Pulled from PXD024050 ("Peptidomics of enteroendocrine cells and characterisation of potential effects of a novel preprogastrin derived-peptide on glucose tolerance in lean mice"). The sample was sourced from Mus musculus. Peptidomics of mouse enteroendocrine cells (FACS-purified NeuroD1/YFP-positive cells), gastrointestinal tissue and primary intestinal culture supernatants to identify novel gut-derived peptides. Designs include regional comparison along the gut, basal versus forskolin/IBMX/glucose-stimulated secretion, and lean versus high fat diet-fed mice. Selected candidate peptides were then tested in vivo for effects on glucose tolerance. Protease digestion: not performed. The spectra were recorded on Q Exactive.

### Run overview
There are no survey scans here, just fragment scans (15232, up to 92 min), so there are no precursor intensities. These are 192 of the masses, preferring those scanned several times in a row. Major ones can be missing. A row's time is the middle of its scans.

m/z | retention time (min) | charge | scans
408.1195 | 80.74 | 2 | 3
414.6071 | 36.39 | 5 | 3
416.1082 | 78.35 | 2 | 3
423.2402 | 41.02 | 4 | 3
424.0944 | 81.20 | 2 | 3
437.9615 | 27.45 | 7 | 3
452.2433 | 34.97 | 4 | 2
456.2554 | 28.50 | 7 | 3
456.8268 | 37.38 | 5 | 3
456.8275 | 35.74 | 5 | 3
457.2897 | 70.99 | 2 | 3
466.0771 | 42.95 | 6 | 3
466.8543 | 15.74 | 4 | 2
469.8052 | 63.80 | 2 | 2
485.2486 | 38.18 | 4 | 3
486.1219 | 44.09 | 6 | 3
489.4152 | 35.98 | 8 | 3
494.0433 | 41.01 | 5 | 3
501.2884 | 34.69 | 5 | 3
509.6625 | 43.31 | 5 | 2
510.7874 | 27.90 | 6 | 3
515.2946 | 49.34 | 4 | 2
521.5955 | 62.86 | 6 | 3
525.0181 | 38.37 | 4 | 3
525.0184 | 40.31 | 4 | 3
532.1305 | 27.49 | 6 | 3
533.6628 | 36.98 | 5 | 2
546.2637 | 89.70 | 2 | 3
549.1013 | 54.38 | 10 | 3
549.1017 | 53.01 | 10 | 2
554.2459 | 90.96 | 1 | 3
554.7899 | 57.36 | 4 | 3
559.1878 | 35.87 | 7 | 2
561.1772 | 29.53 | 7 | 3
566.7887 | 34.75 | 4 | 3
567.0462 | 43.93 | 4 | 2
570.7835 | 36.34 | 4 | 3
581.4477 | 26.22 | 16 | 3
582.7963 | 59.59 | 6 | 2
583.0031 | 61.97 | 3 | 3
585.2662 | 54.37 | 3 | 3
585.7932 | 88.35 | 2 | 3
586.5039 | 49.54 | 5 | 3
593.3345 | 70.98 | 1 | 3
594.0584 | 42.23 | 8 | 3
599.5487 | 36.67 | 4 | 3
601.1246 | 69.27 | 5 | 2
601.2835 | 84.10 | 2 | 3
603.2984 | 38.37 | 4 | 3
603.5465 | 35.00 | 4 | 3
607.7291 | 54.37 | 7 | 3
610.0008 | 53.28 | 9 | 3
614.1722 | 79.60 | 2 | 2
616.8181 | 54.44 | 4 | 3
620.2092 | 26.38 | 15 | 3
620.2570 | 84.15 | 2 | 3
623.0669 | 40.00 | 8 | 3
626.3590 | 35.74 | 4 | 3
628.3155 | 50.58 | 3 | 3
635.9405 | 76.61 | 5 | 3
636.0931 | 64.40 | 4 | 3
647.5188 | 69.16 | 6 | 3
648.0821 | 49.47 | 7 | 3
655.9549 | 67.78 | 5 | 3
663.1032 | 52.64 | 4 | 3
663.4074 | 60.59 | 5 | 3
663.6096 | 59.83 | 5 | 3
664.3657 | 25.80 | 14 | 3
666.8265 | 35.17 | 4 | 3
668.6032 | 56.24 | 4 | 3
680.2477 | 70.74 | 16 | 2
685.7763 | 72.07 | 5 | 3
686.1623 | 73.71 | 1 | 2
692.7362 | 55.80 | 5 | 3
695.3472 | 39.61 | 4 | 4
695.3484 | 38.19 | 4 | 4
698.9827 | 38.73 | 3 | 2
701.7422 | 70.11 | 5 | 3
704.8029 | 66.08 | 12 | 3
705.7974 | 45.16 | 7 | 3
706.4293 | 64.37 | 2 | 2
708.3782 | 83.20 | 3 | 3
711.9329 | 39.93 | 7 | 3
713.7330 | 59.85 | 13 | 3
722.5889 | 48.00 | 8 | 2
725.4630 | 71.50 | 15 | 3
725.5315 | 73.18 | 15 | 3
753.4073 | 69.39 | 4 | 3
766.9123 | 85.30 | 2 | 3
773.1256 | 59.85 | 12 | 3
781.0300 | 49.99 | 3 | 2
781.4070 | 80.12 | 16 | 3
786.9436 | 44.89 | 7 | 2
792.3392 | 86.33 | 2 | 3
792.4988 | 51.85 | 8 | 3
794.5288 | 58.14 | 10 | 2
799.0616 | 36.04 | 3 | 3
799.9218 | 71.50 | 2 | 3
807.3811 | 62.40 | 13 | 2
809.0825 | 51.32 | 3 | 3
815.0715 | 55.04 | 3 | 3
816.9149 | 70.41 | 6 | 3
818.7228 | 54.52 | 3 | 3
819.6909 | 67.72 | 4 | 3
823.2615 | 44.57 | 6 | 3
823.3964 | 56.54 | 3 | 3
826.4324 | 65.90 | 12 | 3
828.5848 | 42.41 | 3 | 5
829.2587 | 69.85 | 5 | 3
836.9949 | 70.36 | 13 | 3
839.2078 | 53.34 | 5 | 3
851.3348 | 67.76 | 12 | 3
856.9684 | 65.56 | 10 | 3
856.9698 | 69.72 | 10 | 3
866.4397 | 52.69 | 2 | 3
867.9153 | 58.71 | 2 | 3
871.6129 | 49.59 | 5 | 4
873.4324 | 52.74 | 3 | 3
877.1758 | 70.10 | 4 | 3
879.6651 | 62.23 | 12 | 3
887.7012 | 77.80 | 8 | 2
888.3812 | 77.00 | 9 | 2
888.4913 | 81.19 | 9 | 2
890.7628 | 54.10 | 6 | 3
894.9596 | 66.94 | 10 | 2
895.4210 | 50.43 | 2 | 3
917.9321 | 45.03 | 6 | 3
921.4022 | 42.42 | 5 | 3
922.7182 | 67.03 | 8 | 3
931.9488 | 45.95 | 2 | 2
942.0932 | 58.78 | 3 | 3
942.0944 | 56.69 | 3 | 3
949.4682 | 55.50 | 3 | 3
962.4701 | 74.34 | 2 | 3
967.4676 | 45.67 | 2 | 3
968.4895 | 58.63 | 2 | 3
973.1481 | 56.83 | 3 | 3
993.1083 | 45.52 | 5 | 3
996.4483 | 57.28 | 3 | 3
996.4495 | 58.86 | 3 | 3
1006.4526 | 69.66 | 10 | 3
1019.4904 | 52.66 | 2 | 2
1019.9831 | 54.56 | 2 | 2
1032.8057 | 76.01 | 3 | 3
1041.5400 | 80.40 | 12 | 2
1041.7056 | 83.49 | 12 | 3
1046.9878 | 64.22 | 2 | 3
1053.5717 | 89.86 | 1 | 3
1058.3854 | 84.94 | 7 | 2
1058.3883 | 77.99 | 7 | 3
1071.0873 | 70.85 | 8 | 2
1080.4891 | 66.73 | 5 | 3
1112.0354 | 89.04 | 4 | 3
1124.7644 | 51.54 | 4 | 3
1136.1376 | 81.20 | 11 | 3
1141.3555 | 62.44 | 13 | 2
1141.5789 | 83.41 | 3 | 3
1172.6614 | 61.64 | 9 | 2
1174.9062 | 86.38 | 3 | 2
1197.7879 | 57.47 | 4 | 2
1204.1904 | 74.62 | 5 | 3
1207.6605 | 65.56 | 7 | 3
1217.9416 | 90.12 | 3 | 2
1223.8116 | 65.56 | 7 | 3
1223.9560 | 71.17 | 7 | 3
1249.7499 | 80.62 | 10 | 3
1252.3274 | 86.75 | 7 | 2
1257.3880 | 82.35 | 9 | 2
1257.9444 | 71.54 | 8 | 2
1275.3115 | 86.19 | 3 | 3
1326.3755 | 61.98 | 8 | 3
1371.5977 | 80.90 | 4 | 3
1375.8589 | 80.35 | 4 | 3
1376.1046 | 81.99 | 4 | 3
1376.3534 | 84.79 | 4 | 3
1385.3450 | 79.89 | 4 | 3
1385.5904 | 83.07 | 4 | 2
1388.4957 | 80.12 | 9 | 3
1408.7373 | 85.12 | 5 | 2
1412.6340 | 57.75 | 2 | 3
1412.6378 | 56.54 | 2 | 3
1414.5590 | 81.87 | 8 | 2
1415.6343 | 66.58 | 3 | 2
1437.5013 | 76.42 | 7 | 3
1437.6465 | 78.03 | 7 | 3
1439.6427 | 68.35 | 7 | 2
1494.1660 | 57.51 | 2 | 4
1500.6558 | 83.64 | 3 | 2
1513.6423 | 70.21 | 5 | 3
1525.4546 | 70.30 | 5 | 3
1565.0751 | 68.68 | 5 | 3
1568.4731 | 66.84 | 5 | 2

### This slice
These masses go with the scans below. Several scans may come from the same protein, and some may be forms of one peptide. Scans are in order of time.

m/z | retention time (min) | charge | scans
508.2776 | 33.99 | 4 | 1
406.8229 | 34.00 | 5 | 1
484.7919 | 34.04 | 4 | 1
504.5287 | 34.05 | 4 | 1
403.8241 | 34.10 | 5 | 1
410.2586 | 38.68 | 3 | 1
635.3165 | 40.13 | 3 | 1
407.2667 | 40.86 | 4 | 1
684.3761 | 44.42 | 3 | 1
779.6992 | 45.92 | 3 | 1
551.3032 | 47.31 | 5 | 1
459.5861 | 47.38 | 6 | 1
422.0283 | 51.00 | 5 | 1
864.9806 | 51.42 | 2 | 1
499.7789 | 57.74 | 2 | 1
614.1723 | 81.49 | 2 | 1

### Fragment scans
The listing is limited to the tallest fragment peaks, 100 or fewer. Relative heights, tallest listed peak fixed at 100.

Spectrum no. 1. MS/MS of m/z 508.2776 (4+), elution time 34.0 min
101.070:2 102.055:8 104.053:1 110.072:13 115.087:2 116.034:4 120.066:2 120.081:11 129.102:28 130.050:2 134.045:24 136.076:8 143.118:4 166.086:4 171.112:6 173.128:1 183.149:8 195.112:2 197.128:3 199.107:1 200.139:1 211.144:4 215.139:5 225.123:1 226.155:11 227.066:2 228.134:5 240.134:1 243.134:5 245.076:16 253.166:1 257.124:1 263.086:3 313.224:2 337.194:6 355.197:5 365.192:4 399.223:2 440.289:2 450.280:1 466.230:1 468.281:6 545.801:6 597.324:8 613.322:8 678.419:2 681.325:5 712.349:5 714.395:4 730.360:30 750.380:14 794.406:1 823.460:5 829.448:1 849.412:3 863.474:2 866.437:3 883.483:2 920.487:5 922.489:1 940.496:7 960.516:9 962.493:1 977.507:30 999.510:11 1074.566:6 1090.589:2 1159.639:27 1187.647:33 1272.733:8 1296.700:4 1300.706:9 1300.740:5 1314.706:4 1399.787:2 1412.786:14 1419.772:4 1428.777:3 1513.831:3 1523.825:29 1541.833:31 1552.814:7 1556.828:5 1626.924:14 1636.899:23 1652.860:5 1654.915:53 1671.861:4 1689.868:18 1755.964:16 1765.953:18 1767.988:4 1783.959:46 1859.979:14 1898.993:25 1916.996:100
Explained peaks:
y1 +D: 134.05
y2 +E: 263.09
y6: 730.36
y8 +PL: 940.50
y13: 1552.81
y14 +H: 1689.87
y16 +GL: 1859.98
y17 +G: 1917.00
b2 +IG: 171.11
b3 +G: 228.13
b7: 794.41
b9 +PA: 962.49
b10 +K: 1090.59
b10^2: 545.80
b11 +P: 1187.65
b12 +L: 1300.74
b15 +PKE: 1654.92
b16 +I: 1767.99
y1-H2O: 116.03
y2-H2O: 245.08
y6-H2O: 712.35
y8-H2O: 922.49
y14-H2O: 1671.86
y17-H2O: 1898.99
b15-H2O: 1636.90
a2: 143.12
a3: 200.14
a12: 1272.73
a15: 1626.92
internal PL-CO: 183.15
internal PL: 211.14
internal EI-CO: 215.14
internal EI-H2O: 225.12
internal KP: 226.16
internal EI: 243.13
internal PKE: 355.20
internal GGLH: 365.19
internal LPKE: 468.28
internal PKEIE: 597.32
internal PLPKEI: 678.42
immonium E: 102.06
immonium H: 110.07
Match: IGGLHC[Carbamidomethyl]RPAKPLPKEIED
Estimated confidence: firm, 99%

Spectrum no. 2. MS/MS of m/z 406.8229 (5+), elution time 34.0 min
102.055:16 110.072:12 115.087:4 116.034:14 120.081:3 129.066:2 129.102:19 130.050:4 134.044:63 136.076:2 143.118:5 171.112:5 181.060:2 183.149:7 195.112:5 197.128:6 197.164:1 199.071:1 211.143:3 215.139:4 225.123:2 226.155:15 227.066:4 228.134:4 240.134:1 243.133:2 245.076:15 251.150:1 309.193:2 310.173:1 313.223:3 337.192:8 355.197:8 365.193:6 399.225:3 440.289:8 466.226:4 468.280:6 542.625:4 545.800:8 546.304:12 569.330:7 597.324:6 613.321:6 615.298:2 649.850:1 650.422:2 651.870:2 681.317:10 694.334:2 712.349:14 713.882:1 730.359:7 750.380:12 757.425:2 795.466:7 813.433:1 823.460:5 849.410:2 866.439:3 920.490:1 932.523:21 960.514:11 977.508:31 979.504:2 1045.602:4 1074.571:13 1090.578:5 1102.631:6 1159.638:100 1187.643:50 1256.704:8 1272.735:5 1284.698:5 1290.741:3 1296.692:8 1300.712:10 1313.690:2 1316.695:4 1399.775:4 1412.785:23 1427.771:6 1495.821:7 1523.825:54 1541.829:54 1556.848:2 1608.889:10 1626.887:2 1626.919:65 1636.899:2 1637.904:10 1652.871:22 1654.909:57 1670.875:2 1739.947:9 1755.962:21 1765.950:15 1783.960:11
The same neutral mass as scan 1, in a different charge state and at about the same time. Recurring here: scan 1's b2, b3, b10^2, b11, b15, y1 and y6.
Explained peaks:
y1 +D: 134.04
y6: 730.36
b2 +IG: 171.11
b3 +G: 228.13
b10^2: 545.80
b11 +P: 1187.64
b15: 1654.91
y1-H2O: 116.03
y2-H2O: 245.08
y5-H2O: 615.30
y6-H2O: 712.35
b15-H2O: 1636.90
a2: 143.12
a15: 1626.92
internal PKE: 355.20
internal GGLH: 365.19
internal LPKE: 468.28
internal PKEIE: 597.32
immonium E: 102.06
immonium H: 110.07
Match: IGGLHC[Carbamidomethyl]RPAKPLPKEIED
Estimated confidence: good, 90%

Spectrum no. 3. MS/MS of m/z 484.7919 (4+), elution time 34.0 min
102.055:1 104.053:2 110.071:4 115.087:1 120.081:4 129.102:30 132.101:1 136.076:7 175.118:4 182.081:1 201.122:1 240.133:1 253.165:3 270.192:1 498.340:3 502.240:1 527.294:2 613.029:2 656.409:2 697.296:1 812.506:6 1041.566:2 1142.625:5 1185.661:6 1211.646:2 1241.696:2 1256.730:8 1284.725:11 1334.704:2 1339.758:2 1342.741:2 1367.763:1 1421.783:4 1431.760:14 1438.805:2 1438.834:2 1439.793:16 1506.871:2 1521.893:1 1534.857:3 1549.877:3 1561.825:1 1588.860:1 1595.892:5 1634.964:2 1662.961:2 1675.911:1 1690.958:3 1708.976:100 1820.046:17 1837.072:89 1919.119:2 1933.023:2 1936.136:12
Explained peaks:
y1 +R: 175.12
y4 +PII: 498.34
y6 +SA: 656.41
y7 +R: 812.51
y10 +TND: 1142.63
y11 +V: 1241.70
y12 +T: 1342.74
y13 +P: 1439.79
y14 +R: 1595.89
y15 +L: 1708.98
y16 +K: 1837.07
y16^3: 613.03
b12: 1367.76
b13 +A: 1438.81
y2-H2O: 270.19
y15-H2O: 1690.96
y16-NH3: 1820.05
b13-NH3: 1421.78
p: 1936.14
internal TV: 201.12
Match: VKLRPTVTNDRSAPIIR
Estimated confidence: tentative, 50%
Competing matches: VKLRPTVTNDRSAPLIR [tentative, 50%]

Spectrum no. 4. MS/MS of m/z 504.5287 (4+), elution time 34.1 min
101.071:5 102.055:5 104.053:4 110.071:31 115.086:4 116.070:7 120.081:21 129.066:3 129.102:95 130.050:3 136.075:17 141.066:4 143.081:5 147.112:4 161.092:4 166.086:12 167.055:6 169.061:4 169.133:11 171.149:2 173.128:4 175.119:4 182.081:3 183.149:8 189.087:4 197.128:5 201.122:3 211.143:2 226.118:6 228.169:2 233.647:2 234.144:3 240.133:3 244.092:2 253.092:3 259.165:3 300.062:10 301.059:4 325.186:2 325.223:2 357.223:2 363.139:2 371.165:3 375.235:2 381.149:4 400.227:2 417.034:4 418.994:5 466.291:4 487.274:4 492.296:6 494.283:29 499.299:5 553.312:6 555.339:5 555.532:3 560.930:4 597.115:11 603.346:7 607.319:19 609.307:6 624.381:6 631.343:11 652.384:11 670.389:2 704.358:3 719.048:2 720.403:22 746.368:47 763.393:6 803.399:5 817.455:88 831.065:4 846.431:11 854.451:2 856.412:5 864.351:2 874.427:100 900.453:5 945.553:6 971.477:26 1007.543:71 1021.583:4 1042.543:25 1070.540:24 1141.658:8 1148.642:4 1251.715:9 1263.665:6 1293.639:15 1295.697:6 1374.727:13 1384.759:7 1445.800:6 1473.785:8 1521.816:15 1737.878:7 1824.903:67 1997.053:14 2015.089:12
Explained peaks:
y1 +F: 166.09
y4 +RAV: 492.30
y5 +D: 607.32
y6 +L: 720.40
y7 +P: 817.46
y8 +K: 945.55
y10 +PV: 1141.66
y12 +DQ: 1384.76
y13 +H: 1521.82
b3 +SRI: 357.22
b4 +H: 494.28
b5 +H: 631.34
b6 +D: 746.37
b7 +Q: 874.43
b8 +P: 971.48
b9 +V: 1070.54
b11 +KP: 1295.70
y11-H2O: 1251.72
b7-H2O: 856.41
a4: 466.29
a5: 603.35
a7: 846.43
p: 2015.09
internal PV-CO: 169.13
internal PL-CO: 183.15
internal PV: 197.13
internal PL: 211.14
internal QP: 226.12
internal VK: 228.17
internal DQ: 244.09
internal HD: 253.09
internal QPV: 325.19
internal PVK: 325.22
internal HDQ: 381.15
internal PLDRA: 553.31
immonium Q: 101.07
immonium H: 110.07
immonium F: 120.08
Match: SRIHHDQPVKPLDRAVF
Estimated confidence: firm, 99%

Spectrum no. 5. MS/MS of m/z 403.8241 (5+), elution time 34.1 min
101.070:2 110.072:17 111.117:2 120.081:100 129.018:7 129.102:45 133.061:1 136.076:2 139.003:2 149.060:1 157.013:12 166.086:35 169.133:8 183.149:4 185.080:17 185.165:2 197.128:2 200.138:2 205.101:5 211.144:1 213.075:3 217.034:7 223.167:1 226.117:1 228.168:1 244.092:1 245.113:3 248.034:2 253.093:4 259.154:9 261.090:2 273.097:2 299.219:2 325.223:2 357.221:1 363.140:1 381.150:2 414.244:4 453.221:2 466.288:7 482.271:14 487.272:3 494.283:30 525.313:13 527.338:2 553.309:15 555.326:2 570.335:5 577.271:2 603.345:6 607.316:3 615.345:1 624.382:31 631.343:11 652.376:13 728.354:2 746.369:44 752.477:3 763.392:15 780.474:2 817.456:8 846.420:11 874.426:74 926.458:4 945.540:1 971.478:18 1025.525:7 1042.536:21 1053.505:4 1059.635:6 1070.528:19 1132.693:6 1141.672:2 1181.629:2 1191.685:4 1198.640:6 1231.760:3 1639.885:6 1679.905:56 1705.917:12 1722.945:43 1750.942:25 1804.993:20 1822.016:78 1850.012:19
Same neutral mass as scan 4, at another charge and at about the same time. The peaks in common include scan 4's b6, b7, b8, y1, y5, y7, y8 and y10.
Explained peaks:
y1 +F: 166.09
y5: 607.32
y7 +PL: 817.46
y8 +K: 945.54
y10 +PV: 1141.67
b3 +SRI: 357.22
b4 +H: 494.28
b5 +H: 631.34
b6 +D: 746.37
b7 +Q: 874.43
b8 +P: 971.48
b10 +VK: 1198.64
b14: 1679.91
b15 +A: 1750.94
b16 +V: 1850.01
b6-H2O: 728.35
a4: 466.29
a5: 603.35
a15: 1722.95
a16: 1822.02
internal PV-CO: 169.13
internal PL-CO: 183.15
internal PV: 197.13
internal PL: 211.14
internal QP: 226.12
internal VK: 228.17
internal DQ: 244.09
internal HD: 253.09
internal PVK: 325.22
internal HDQ: 381.15
internal PLDR: 482.27
internal PLDRA: 553.31
internal PLDRAV: 652.38
immonium Q: 101.07
immonium H: 110.07
immonium F: 120.08
Match: SRIHHDQPVKPLDRAVF
Estimated confidence: firm, 99%

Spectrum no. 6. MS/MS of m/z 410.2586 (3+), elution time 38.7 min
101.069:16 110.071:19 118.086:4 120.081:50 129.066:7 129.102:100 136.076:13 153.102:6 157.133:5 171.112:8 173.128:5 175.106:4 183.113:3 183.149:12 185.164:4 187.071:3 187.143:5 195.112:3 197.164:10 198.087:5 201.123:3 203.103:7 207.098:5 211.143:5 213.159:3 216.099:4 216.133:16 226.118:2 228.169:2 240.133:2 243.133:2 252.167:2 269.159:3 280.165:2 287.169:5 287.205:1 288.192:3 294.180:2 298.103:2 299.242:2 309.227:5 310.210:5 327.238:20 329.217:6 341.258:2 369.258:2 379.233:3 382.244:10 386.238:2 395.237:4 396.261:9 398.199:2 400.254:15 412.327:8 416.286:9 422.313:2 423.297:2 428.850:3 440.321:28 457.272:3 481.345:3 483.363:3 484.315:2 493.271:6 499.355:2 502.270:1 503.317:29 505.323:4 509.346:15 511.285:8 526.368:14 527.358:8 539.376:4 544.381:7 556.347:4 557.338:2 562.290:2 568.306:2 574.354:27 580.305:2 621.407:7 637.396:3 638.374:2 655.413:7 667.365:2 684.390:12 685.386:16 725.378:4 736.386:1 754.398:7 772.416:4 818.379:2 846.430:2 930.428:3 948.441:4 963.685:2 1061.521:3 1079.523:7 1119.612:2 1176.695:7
Explained peaks:
y1 +V: 118.09
y2 +G: 175.11
y3 +L: 288.19
y4 +K: 416.29
y5 +S: 503.32
y5^2: 252.17
y6 +A: 574.35
b2 +KV: 228.17
b3 +V: 327.24
b4 +L: 440.32
b5 +S: 527.36
b6 +Q: 655.41
b11^2: 556.35
y6-NH3: 557.34
y7-NH3: 685.39
y8-NH3: 772.42
b2-NH3: 211.14
b3-H2O: 309.23
b3-NH3: 310.21
b4-H2O: 422.31
b4-NH3: 423.30
b5-H2O: 509.35
b6-H2O: 637.40
a3: 299.24
a4: 412.33
internal ASK-H2O: 269.16
internal ASK: 287.17
internal SKL: 329.22
internal SKLG: 386.24
internal ASKL: 400.25
Match: KVVLSQASKLGV
Estimated confidence: firm, 99%

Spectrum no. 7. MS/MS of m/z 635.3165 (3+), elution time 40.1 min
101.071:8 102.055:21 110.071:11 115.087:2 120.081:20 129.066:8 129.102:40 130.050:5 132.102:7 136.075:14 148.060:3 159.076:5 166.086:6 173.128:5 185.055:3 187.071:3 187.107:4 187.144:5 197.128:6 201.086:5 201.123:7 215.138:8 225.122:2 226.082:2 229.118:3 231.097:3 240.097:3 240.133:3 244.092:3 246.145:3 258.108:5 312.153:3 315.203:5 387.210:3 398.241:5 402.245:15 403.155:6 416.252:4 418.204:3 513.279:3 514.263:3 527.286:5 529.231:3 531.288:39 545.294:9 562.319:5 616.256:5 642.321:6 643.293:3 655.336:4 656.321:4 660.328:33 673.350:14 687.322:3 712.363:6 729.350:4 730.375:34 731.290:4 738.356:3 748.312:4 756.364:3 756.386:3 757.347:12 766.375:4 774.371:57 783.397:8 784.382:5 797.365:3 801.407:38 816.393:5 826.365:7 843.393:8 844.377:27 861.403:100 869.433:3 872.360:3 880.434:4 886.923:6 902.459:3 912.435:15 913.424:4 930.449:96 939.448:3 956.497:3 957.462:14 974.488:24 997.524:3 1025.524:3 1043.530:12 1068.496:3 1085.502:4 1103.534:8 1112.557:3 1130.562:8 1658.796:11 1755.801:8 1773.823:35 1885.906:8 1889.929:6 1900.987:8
Explained peaks:
y1 +L: 132.10
y2 +N: 246.15
y3 +R: 402.25
y4 +E: 531.29
y5 +E: 660.33
y6 +N: 774.37
y7 +S: 861.40
y8 +L: 974.49
y9 +E: 1103.53
b3 +KSV: 315.20
b4 +T: 416.25
b5 +E: 545.29
b6 +Q: 673.35
b7 +G: 730.38
b8 +A: 801.41
b9 +E: 930.45
b10 +L: 1043.53
b11 +S: 1130.56
b13^2 +NE: 687.32
b15 +ER: 1658.80
b16^2 +N: 886.92
y2-NH3: 229.12
y4-H2O: 513.28
y4-NH3: 514.26
y5-H2O: 642.32
y6-H2O: 756.36
y6-NH3: 757.35
y7-H2O: 843.39
y7-NH3: 844.38
y8-NH3: 957.46
b4-H2O: 398.24
b5-H2O: 527.29
b6-H2O: 655.34
b6-NH3: 656.32
b7-H2O: 712.36
b8-H2O: 783.40
b8-NH3: 784.38
b9-H2O: 912.44
b9-NH3: 913.42
b10-H2O: 1025.52
b11-H2O: 1112.56
b16-NH3: 1755.80
a9: 902.46
internal GA: 129.07
internal VT-CO: 173.13
internal SV: 187.11
internal AE: 201.09
internal VT: 201.12
internal NE-H2O: 226.08
internal TE: 231.10
internal EQ-H2O: 240.10
internal NE: 244.09
internal EQ: 258.11
immonium Q: 101.07
immonium E: 102.06
Match: KSVTEQGAELSNEERNL
Estimated confidence: firm, 99%

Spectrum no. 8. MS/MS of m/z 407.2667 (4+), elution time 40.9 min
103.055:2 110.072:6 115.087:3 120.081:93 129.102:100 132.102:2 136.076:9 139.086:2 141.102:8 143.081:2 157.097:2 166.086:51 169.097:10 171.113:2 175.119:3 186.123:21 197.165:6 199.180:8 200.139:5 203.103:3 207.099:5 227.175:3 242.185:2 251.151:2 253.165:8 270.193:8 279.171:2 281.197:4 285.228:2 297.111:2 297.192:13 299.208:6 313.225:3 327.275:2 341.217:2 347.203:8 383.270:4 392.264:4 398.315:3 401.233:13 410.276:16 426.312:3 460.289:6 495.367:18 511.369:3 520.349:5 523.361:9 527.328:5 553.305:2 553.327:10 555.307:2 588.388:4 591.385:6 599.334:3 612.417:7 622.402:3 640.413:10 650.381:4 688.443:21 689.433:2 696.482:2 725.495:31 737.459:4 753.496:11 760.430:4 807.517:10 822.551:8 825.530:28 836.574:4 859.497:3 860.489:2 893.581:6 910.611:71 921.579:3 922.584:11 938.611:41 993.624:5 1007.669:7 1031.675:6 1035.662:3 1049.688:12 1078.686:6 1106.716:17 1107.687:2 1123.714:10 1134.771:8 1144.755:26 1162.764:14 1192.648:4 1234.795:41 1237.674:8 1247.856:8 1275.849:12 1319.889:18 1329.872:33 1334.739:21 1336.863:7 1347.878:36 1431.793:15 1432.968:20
Explained peaks:
y1 +F: 166.09
y2 +I: 279.17
y4 +KI: 520.35
y5 +A: 591.39
y6 +P: 688.44
b2 +GK: 186.12
b3 +I: 299.21
b6 +IRK: 696.48
b7 +E: 825.53
b8 +I: 938.61
b9 +P: 1035.66
b11 +AK: 1234.80
b12 +I: 1347.88
b2-NH3: 169.10
b3-H2O: 281.20
b3-H2O^2: 141.10
b7-H2O: 807.52
b8-NH3: 921.58
b12-H2O: 1329.87
a9: 1007.67
a12: 1319.89
internal PAK: 297.19
internal AKI: 313.23
internal IPAK: 410.28
internal KIIR: 511.37
internal PAKII: 523.36
internal IRKE: 527.33
immonium F: 120.08
Match: GKIIRKEIPAKIIF
Estimated confidence: firm, 99%

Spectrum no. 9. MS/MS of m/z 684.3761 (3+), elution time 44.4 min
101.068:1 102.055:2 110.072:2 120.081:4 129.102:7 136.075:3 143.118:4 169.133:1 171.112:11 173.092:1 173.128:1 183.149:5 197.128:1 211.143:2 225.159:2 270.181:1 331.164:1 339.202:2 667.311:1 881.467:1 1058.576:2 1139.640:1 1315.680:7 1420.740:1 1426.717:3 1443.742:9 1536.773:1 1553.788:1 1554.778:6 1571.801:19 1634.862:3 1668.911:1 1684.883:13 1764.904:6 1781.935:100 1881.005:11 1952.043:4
Explained peaks:
y8: 1058.58
y11 +GAE: 1315.68
y12 +Q: 1443.74
y13 +Q: 1571.80
y14 +L: 1684.88
y15 +P: 1781.94
y16 +V: 1881.01
y17 +A: 1952.04
b2 +VA: 171.11
b3 +V: 270.18
y12-NH3: 1426.72
y13-H2O: 1553.79
y13-NH3: 1554.78
y15-NH3: 1764.90
a2: 143.12
internal VP-CO: 169.13
internal PL-CO: 183.15
internal VP: 197.13
internal PL: 211.14
internal PLQ: 339.20
immonium E: 102.06
immonium F: 120.08
Match: VAVPLQQGAEQQRRQPVF
Estimated confidence: good, 90%

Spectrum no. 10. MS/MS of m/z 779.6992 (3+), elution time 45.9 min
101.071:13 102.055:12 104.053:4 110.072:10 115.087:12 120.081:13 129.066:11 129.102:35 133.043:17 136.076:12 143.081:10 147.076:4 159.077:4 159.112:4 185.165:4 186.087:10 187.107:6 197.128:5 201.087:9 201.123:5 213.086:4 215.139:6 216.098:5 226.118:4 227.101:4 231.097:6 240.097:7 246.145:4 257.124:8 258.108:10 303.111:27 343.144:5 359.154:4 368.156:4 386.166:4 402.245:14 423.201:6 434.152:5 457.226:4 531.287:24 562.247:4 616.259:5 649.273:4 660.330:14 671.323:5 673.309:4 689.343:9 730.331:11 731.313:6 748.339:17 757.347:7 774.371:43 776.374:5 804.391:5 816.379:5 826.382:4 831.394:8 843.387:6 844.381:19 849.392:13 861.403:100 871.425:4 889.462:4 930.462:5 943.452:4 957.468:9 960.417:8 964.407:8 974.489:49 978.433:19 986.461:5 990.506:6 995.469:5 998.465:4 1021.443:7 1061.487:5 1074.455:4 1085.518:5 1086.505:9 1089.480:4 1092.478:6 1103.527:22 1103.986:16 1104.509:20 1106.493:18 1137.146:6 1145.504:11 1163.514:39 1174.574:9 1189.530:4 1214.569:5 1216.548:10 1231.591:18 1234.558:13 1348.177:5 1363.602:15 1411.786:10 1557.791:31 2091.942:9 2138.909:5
Relative to scan 7, the neutral mass is about 433.15 Da heavier. Shared peaks include scan 7's y2, y3, y4, y5, y6, y7, y8 and y9. Moved by the same mass: that scan's b3 to 748.34 (b7 here), b4 to 849.39 (b8 here), b5 to 978.43 (b9 here), b6 to 1106.49 (b10 here), b7 to 1163.51 (b11 here).
Explained peaks:
y2 +NL: 246.15
y3 +R: 402.25
y4 +E: 531.29
y5 +E: 660.33
y6 +N: 774.37
y7 +S: 861.40
y8 +L: 974.49
y9 +E: 1103.53
y10 +A: 1174.57
y11 +G: 1231.59
b2 +AA: 143.08
b3 +C[Carbamidomethyl]: 303.11
b4 +M: 434.15
b5 +K: 562.25
b6 +S: 649.27
b7 +V: 748.34
b8 +T: 849.39
b9 +E: 978.43
b10 +Q: 1106.49
b11 +G: 1163.51
b12 +A: 1234.56
b13 +E: 1363.60
b19: 2091.94
y6-NH3: 757.35
y7-H2O: 843.39
y7-NH3: 844.38
y8-NH3: 957.47
y9-H2O: 1085.52
y9-NH3: 1086.51
y11-NH3: 1214.57
y12-H2O^2: 671.32
b7-H2O: 730.33
b7-NH3: 731.31
b9-H2O: 960.42
b10-NH3: 1089.48
b11-H2O: 1145.50
b12-H2O: 1216.55
a2: 115.09
internal GA: 129.07
internal SV-CO: 159.11
internal QG: 186.09
internal SV: 187.11
internal AE: 201.09
internal VT: 201.12
internal TE-H2O: 213.09
internal TE: 231.10
internal EQ-H2O: 240.10
internal QGA: 257.12
internal EQ: 258.11
internal TEQ: 359.15
internal EQGA: 386.17
immonium Q: 101.07
immonium E: 102.06
immonium M: 104.05
immonium C(cam): 133.04
Match: AAC[Carbamidomethyl]MKSVTEQGAELSNEERNL
Estimated confidence: firm, 99%

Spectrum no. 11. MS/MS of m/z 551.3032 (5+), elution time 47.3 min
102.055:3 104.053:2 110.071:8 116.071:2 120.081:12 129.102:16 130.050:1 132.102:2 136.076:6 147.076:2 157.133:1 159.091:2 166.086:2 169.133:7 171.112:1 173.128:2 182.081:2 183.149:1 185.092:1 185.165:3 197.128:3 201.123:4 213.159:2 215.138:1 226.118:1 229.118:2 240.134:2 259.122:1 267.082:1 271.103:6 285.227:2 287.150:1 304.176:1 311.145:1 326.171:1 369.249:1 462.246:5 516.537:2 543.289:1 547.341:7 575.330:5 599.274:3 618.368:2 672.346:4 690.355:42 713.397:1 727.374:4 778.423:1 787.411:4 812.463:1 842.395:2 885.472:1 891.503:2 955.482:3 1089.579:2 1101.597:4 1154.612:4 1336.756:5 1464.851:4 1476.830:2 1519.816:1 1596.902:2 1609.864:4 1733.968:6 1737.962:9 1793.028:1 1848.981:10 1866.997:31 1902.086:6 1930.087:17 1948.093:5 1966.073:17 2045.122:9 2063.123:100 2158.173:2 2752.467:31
Explained peaks:
y2 +HD: 271.10
y5 +SQI: 599.27
y6 +K: 727.37
y7 +D: 842.40
y8 +L: 955.48
y10 +AK: 1154.61
y14: 1609.86
y15 +K: 1737.96
y16 +E: 1867.00
y17 +V: 1966.07
y18 +P: 2063.12
y19^2 +D: 1089.58
b2 +FR: 304.18
b4 +GT: 462.25
b5 +L: 575.33
b6 +D: 690.36
b7 +P: 787.41
y16-H2O: 1848.98
y18-H2O: 2045.12
b2-NH3: 287.15
b6-H2O: 672.35
p: 2752.47
internal PV-CO: 169.13
internal PV: 197.13
internal LD-CO: 201.12
internal TL: 215.14
internal LD: 229.12
internal LDP: 326.17
immonium E: 102.06
immonium H: 110.07
immonium F: 120.08
Match: FRGTLDPVEKALRDAKLDKSQIHD
Estimated confidence: firm, 99%

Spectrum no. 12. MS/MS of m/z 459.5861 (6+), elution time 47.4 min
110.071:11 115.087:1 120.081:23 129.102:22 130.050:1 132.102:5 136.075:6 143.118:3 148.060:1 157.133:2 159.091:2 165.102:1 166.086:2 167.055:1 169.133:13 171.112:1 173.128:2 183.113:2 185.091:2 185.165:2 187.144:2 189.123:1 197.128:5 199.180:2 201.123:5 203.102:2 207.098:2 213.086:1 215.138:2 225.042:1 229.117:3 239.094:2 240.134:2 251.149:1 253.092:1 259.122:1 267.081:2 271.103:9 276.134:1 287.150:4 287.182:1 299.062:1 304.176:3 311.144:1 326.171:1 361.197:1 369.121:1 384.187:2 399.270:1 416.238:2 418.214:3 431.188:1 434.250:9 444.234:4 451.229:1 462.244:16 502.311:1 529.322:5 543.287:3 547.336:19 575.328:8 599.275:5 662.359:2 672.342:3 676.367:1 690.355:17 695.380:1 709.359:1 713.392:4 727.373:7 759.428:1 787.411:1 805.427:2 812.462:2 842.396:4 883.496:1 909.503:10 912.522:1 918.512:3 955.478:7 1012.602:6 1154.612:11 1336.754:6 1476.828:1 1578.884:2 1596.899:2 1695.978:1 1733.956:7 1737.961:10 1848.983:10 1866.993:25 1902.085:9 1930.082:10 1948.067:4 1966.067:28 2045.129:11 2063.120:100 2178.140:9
The same neutral mass as scan 11, in a different charge state and at about the same time. Shared peaks include that scan's y6, y7, y8, y10, y15, y16, y17 and y18.
Explained peaks:
y2 +HD: 271.10
y3 +I: 384.19
y5 +SQ: 599.28
y6 +K: 727.37
y7 +D: 842.40
y8 +L: 955.48
y10 +AK: 1154.61
y14^2: 805.43
y15 +K: 1737.96
y16 +E: 1866.99
y17 +V: 1966.07
y18 +P: 2063.12
y19 +D: 2178.14
b2 +FR: 304.18
b3 +G: 361.20
b4 +T: 462.24
b5 +L: 575.33
b6 +D: 690.36
b7 +P: 787.41
y2-H2O: 253.09
y6-H2O: 709.36
y16-H2O: 1848.98
y17-H2O: 1948.07
y18-H2O: 2045.13
b2-NH3: 287.15
b4-H2O: 444.23
b6-H2O: 672.34
a4: 434.25
a5: 547.34
a6: 662.36
internal PV-CO: 169.13
internal DP-CO: 185.09
internal TL-CO: 187.14
internal PV: 197.13
internal LD-CO: 201.12
internal DP: 213.09
internal TL: 215.14
internal LD: 229.12
internal IH: 251.15
internal LDP: 326.17
immonium H: 110.07
immonium F: 120.08
Match: FRGTLDPVEKALRDAKLDKSQIHD
Estimated confidence: firm, 99%

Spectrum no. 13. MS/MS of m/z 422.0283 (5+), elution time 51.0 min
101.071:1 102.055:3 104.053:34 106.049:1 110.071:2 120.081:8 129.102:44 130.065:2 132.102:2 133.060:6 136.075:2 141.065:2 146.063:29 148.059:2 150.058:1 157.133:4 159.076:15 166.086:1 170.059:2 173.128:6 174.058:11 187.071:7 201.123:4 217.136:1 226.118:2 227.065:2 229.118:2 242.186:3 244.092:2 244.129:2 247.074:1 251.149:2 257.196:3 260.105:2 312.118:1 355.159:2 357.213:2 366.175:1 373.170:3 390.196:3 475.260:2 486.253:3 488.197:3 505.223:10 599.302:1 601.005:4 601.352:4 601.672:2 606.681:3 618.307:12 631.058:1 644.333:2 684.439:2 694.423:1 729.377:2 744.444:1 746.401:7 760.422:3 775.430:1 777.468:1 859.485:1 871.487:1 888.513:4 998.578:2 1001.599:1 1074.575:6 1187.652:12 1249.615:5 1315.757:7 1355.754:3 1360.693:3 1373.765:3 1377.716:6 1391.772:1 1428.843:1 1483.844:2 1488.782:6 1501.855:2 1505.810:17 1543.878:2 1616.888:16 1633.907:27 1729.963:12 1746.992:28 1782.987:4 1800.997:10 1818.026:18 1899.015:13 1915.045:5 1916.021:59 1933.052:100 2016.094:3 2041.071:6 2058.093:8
Explained peaks:
y1 +N: 133.06
y3 +KE: 390.20
y4 +D: 505.22
y5 +L: 618.31
y6 +K: 746.40
y7 +L: 859.49
y10 +MQM: 1249.62
y11 +K: 1377.72
y12 +K: 1505.81
y13 +K: 1633.91
y14 +I: 1746.99
y15 +A: 1818.03
y15^3: 606.68
y16 +D: 1933.05
b1 +[Acetyl]-M: 174.06
y2-H2O: 244.09
y3-NH3: 373.17
y4-NH3: 488.20
y6-NH3: 729.38
y13-NH3: 1616.89
y14-NH3: 1729.96
y15-NH3: 1801.00
y16-H2O: 1915.05
y16-NH3: 1916.02
b8-NH3^2: 486.25
a1: 146.06
internal DA-CO: 159.08
internal DA: 187.07
internal LD-CO: 201.12
internal LD: 229.12
internal IK: 242.19
internal DK: 244.13
internal KK: 257.20
internal MQ: 260.11
internal KLD: 357.21
immonium Q: 101.07
immonium E: 102.06
immonium M: 104.05
Match: [Acetyl]-MDAIKKKMQMLKLDKEN
Estimated confidence: firm, 99%

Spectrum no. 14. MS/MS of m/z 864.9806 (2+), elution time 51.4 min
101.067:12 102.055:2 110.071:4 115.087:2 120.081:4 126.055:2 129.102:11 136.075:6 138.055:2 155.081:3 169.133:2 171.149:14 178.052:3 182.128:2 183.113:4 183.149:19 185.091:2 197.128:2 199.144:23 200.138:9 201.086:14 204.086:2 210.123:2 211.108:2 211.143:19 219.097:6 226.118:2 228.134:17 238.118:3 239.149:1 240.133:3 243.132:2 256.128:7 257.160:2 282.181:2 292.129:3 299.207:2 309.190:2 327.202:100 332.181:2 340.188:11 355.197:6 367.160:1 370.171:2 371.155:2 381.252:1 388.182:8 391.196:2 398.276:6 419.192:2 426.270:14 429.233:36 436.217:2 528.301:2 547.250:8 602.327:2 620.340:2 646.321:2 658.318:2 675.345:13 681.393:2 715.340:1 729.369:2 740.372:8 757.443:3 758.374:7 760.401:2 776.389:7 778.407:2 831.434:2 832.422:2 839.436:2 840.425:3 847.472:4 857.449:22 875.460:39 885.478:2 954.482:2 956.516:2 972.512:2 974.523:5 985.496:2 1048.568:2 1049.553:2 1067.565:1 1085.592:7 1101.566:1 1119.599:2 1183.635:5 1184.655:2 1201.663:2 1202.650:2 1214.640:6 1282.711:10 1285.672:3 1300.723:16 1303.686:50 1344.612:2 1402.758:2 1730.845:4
Explained peaks:
y2 +EA: 219.10
y3 +I: 332.18
y4 +P: 429.23
y5 +V: 528.30
y7 +KT: 757.44
y9 +YQ: 1048.57
y10 +A: 1119.60
y12 +PS: 1303.69
y13 +V: 1402.76
b2 +VV: 199.14
b3 +Q: 327.20
b4 +V: 426.27
b7 +PSA: 681.39
b9 +YQ: 972.51
b11 +KT: 1201.66
b12 +V: 1300.72
y2-H2O: 201.09
y12-H2O: 1285.67
b3-H2O: 309.19
b11-H2O: 1183.64
b12-H2O: 1282.71
a2: 171.15
a3: 299.21
a4: 398.28
internal VP-CO: 169.13
internal PI-CO: 183.15
internal PS: 185.09
internal VP: 197.13
internal VQ-CO: 200.14
internal PI: 211.14
internal VQ: 228.13
internal PSA-H2O: 238.12
internal IE: 243.13
internal PSA: 256.13
internal QK: 257.16
internal YQ: 292.13
internal PIE: 340.19
internal VPSA: 355.20
internal PSAY: 419.19
internal PSAYQ: 547.25
internal PSAYQK: 675.35
immonium E: 102.06
immonium Y: 136.08
Match: VVQVPSAYQKTVPIEA
Estimated confidence: firm, 99%

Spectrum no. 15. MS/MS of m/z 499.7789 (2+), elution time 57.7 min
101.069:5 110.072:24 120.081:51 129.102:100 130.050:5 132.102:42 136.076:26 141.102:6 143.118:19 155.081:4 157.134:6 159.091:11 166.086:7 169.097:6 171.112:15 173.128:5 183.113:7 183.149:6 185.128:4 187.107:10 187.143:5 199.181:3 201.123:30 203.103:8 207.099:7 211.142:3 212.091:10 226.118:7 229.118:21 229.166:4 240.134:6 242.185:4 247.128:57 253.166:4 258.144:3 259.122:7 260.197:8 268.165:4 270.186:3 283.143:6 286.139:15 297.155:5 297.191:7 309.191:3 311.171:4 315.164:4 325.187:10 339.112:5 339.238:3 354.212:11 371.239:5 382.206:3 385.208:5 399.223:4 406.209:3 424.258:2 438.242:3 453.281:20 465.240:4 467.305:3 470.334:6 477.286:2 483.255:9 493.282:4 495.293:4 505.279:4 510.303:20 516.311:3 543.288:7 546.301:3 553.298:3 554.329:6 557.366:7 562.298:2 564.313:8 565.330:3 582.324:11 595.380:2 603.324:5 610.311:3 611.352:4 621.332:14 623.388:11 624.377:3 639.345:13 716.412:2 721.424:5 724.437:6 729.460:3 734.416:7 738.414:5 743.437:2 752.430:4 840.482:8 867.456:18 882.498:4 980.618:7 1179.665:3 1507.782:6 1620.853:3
Explained peaks:
y1 +L: 132.10
y2 +D: 247.13
b1 +[Acetyl]-S: 130.05
b2 +K: 258.14
b3 +G: 315.16
b5 +PA: 483.26
b6 +V: 582.32
b7 +G: 639.35
b8 +I: 752.43
b9 +D: 867.46
y2-H2O: 229.12
y4-H2O: 399.22
b2-H2O: 240.13
b3-H2O: 297.16
b5-H2O: 465.24
b6-H2O: 564.31
b7-H2O: 621.33
b7-H2O^2: 311.17
b8-H2O: 734.42
a6: 554.33
a7: 611.35
a8: 724.44
internal GPA: 226.12
internal PAV: 268.17
internal GID: 286.14
internal GPAV: 325.19
internal KGPA: 354.21
internal VGID: 385.21
internal PAVGID: 553.30
Match: [Acetyl]-SKGPAVGIDL
Estimated confidence: firm, 99%

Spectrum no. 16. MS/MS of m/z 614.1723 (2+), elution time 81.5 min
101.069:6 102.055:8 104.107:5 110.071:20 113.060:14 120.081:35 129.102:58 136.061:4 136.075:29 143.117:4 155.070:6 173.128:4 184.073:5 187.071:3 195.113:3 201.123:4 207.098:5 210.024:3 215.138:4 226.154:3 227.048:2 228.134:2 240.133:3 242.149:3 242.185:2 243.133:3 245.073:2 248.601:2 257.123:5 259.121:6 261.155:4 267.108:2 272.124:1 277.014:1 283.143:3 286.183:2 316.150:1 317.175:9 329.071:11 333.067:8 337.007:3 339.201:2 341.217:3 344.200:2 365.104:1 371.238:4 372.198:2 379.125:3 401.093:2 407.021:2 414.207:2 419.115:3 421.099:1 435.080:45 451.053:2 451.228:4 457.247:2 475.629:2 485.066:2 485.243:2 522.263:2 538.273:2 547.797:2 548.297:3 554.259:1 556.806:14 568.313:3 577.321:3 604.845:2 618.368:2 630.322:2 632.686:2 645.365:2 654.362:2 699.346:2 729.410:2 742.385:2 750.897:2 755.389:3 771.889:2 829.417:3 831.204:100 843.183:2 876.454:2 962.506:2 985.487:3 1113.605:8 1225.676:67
Explained peaks: nothing assigned
Match: not identified

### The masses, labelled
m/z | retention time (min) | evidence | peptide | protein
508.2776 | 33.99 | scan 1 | IGGLHC[Carbamidomethyl]RPAKPLPKEIED | Ugt2b34
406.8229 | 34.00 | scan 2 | IGGLHC[Carbamidomethyl]RPAKPLPKEIED | Ugt2b34
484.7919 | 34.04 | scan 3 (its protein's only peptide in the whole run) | VKLRPTVTNDRSAPIIR (I or L uncertain) | Baiap2l1 (or a close relative) (rests on one peptide)
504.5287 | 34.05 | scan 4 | SRIHHDQPVKPLDRAVF | Ugt2b34 (or a close relative)
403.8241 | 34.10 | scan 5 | SRIHHDQPVKPLDRAVF | Ugt2b34 (or a close relative)
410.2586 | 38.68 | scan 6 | KVVLSQASKLGV | Sec31a
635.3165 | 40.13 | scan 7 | KSVTEQGAELSNEERNL | Ywhaz
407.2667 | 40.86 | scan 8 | GKIIRKEIPAKIIF | Hint1
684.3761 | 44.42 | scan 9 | VAVPLQQGAEQQRRQPVF | Sec31a
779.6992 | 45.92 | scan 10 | AAC[Carbamidomethyl]MKSVTEQGAELSNEERNL | Ywhaz
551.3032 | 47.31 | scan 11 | FRGTLDPVEKALRDAKLDKSQIHD | Hspa8
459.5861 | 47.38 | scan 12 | FRGTLDPVEKALRDAKLDKSQIHD | Hspa8
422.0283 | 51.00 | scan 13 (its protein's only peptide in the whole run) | [Acetyl]-MDAIKKKMQMLKLDKEN | Tpm2 (or a close relative) (rests on one peptide)
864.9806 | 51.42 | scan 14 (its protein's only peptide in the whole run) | VVQVPSAYQKTVPIEA | Cttn (rests on one peptide)
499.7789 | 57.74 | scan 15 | [Acetyl]-SKGPAVGIDL | Hspa8
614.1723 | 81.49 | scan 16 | not assigned | -

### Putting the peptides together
- Scans 1, 2, 4 and 5: 2 peptides of UDP-glucuronosyltransferase (Ugt2b34, Q8K154). These scans cover residues 280-297 and 449-465 of its 532 residues. 1 of the peptides could also come from a close relative.
- Scans 6 and 9: 2 peptides of Protein transport protein Sec31A (Sec31a, Q3UPL0). These scans cover residues 410-427 and 1219-1230 of its 1230 residues.
- Scans 7 and 10: 2 peptides of 14-3-3 protein zeta/delta (Ywhaz, P63101). These scans cover residues 23-43 of its 245 residues.
- Scans 11, 12 and 15: 2 peptides of Heat shock cognate 71 kDa protein (Hspa8, P63017). These scans cover residues 2-11 and 310-333 of its 646 residues.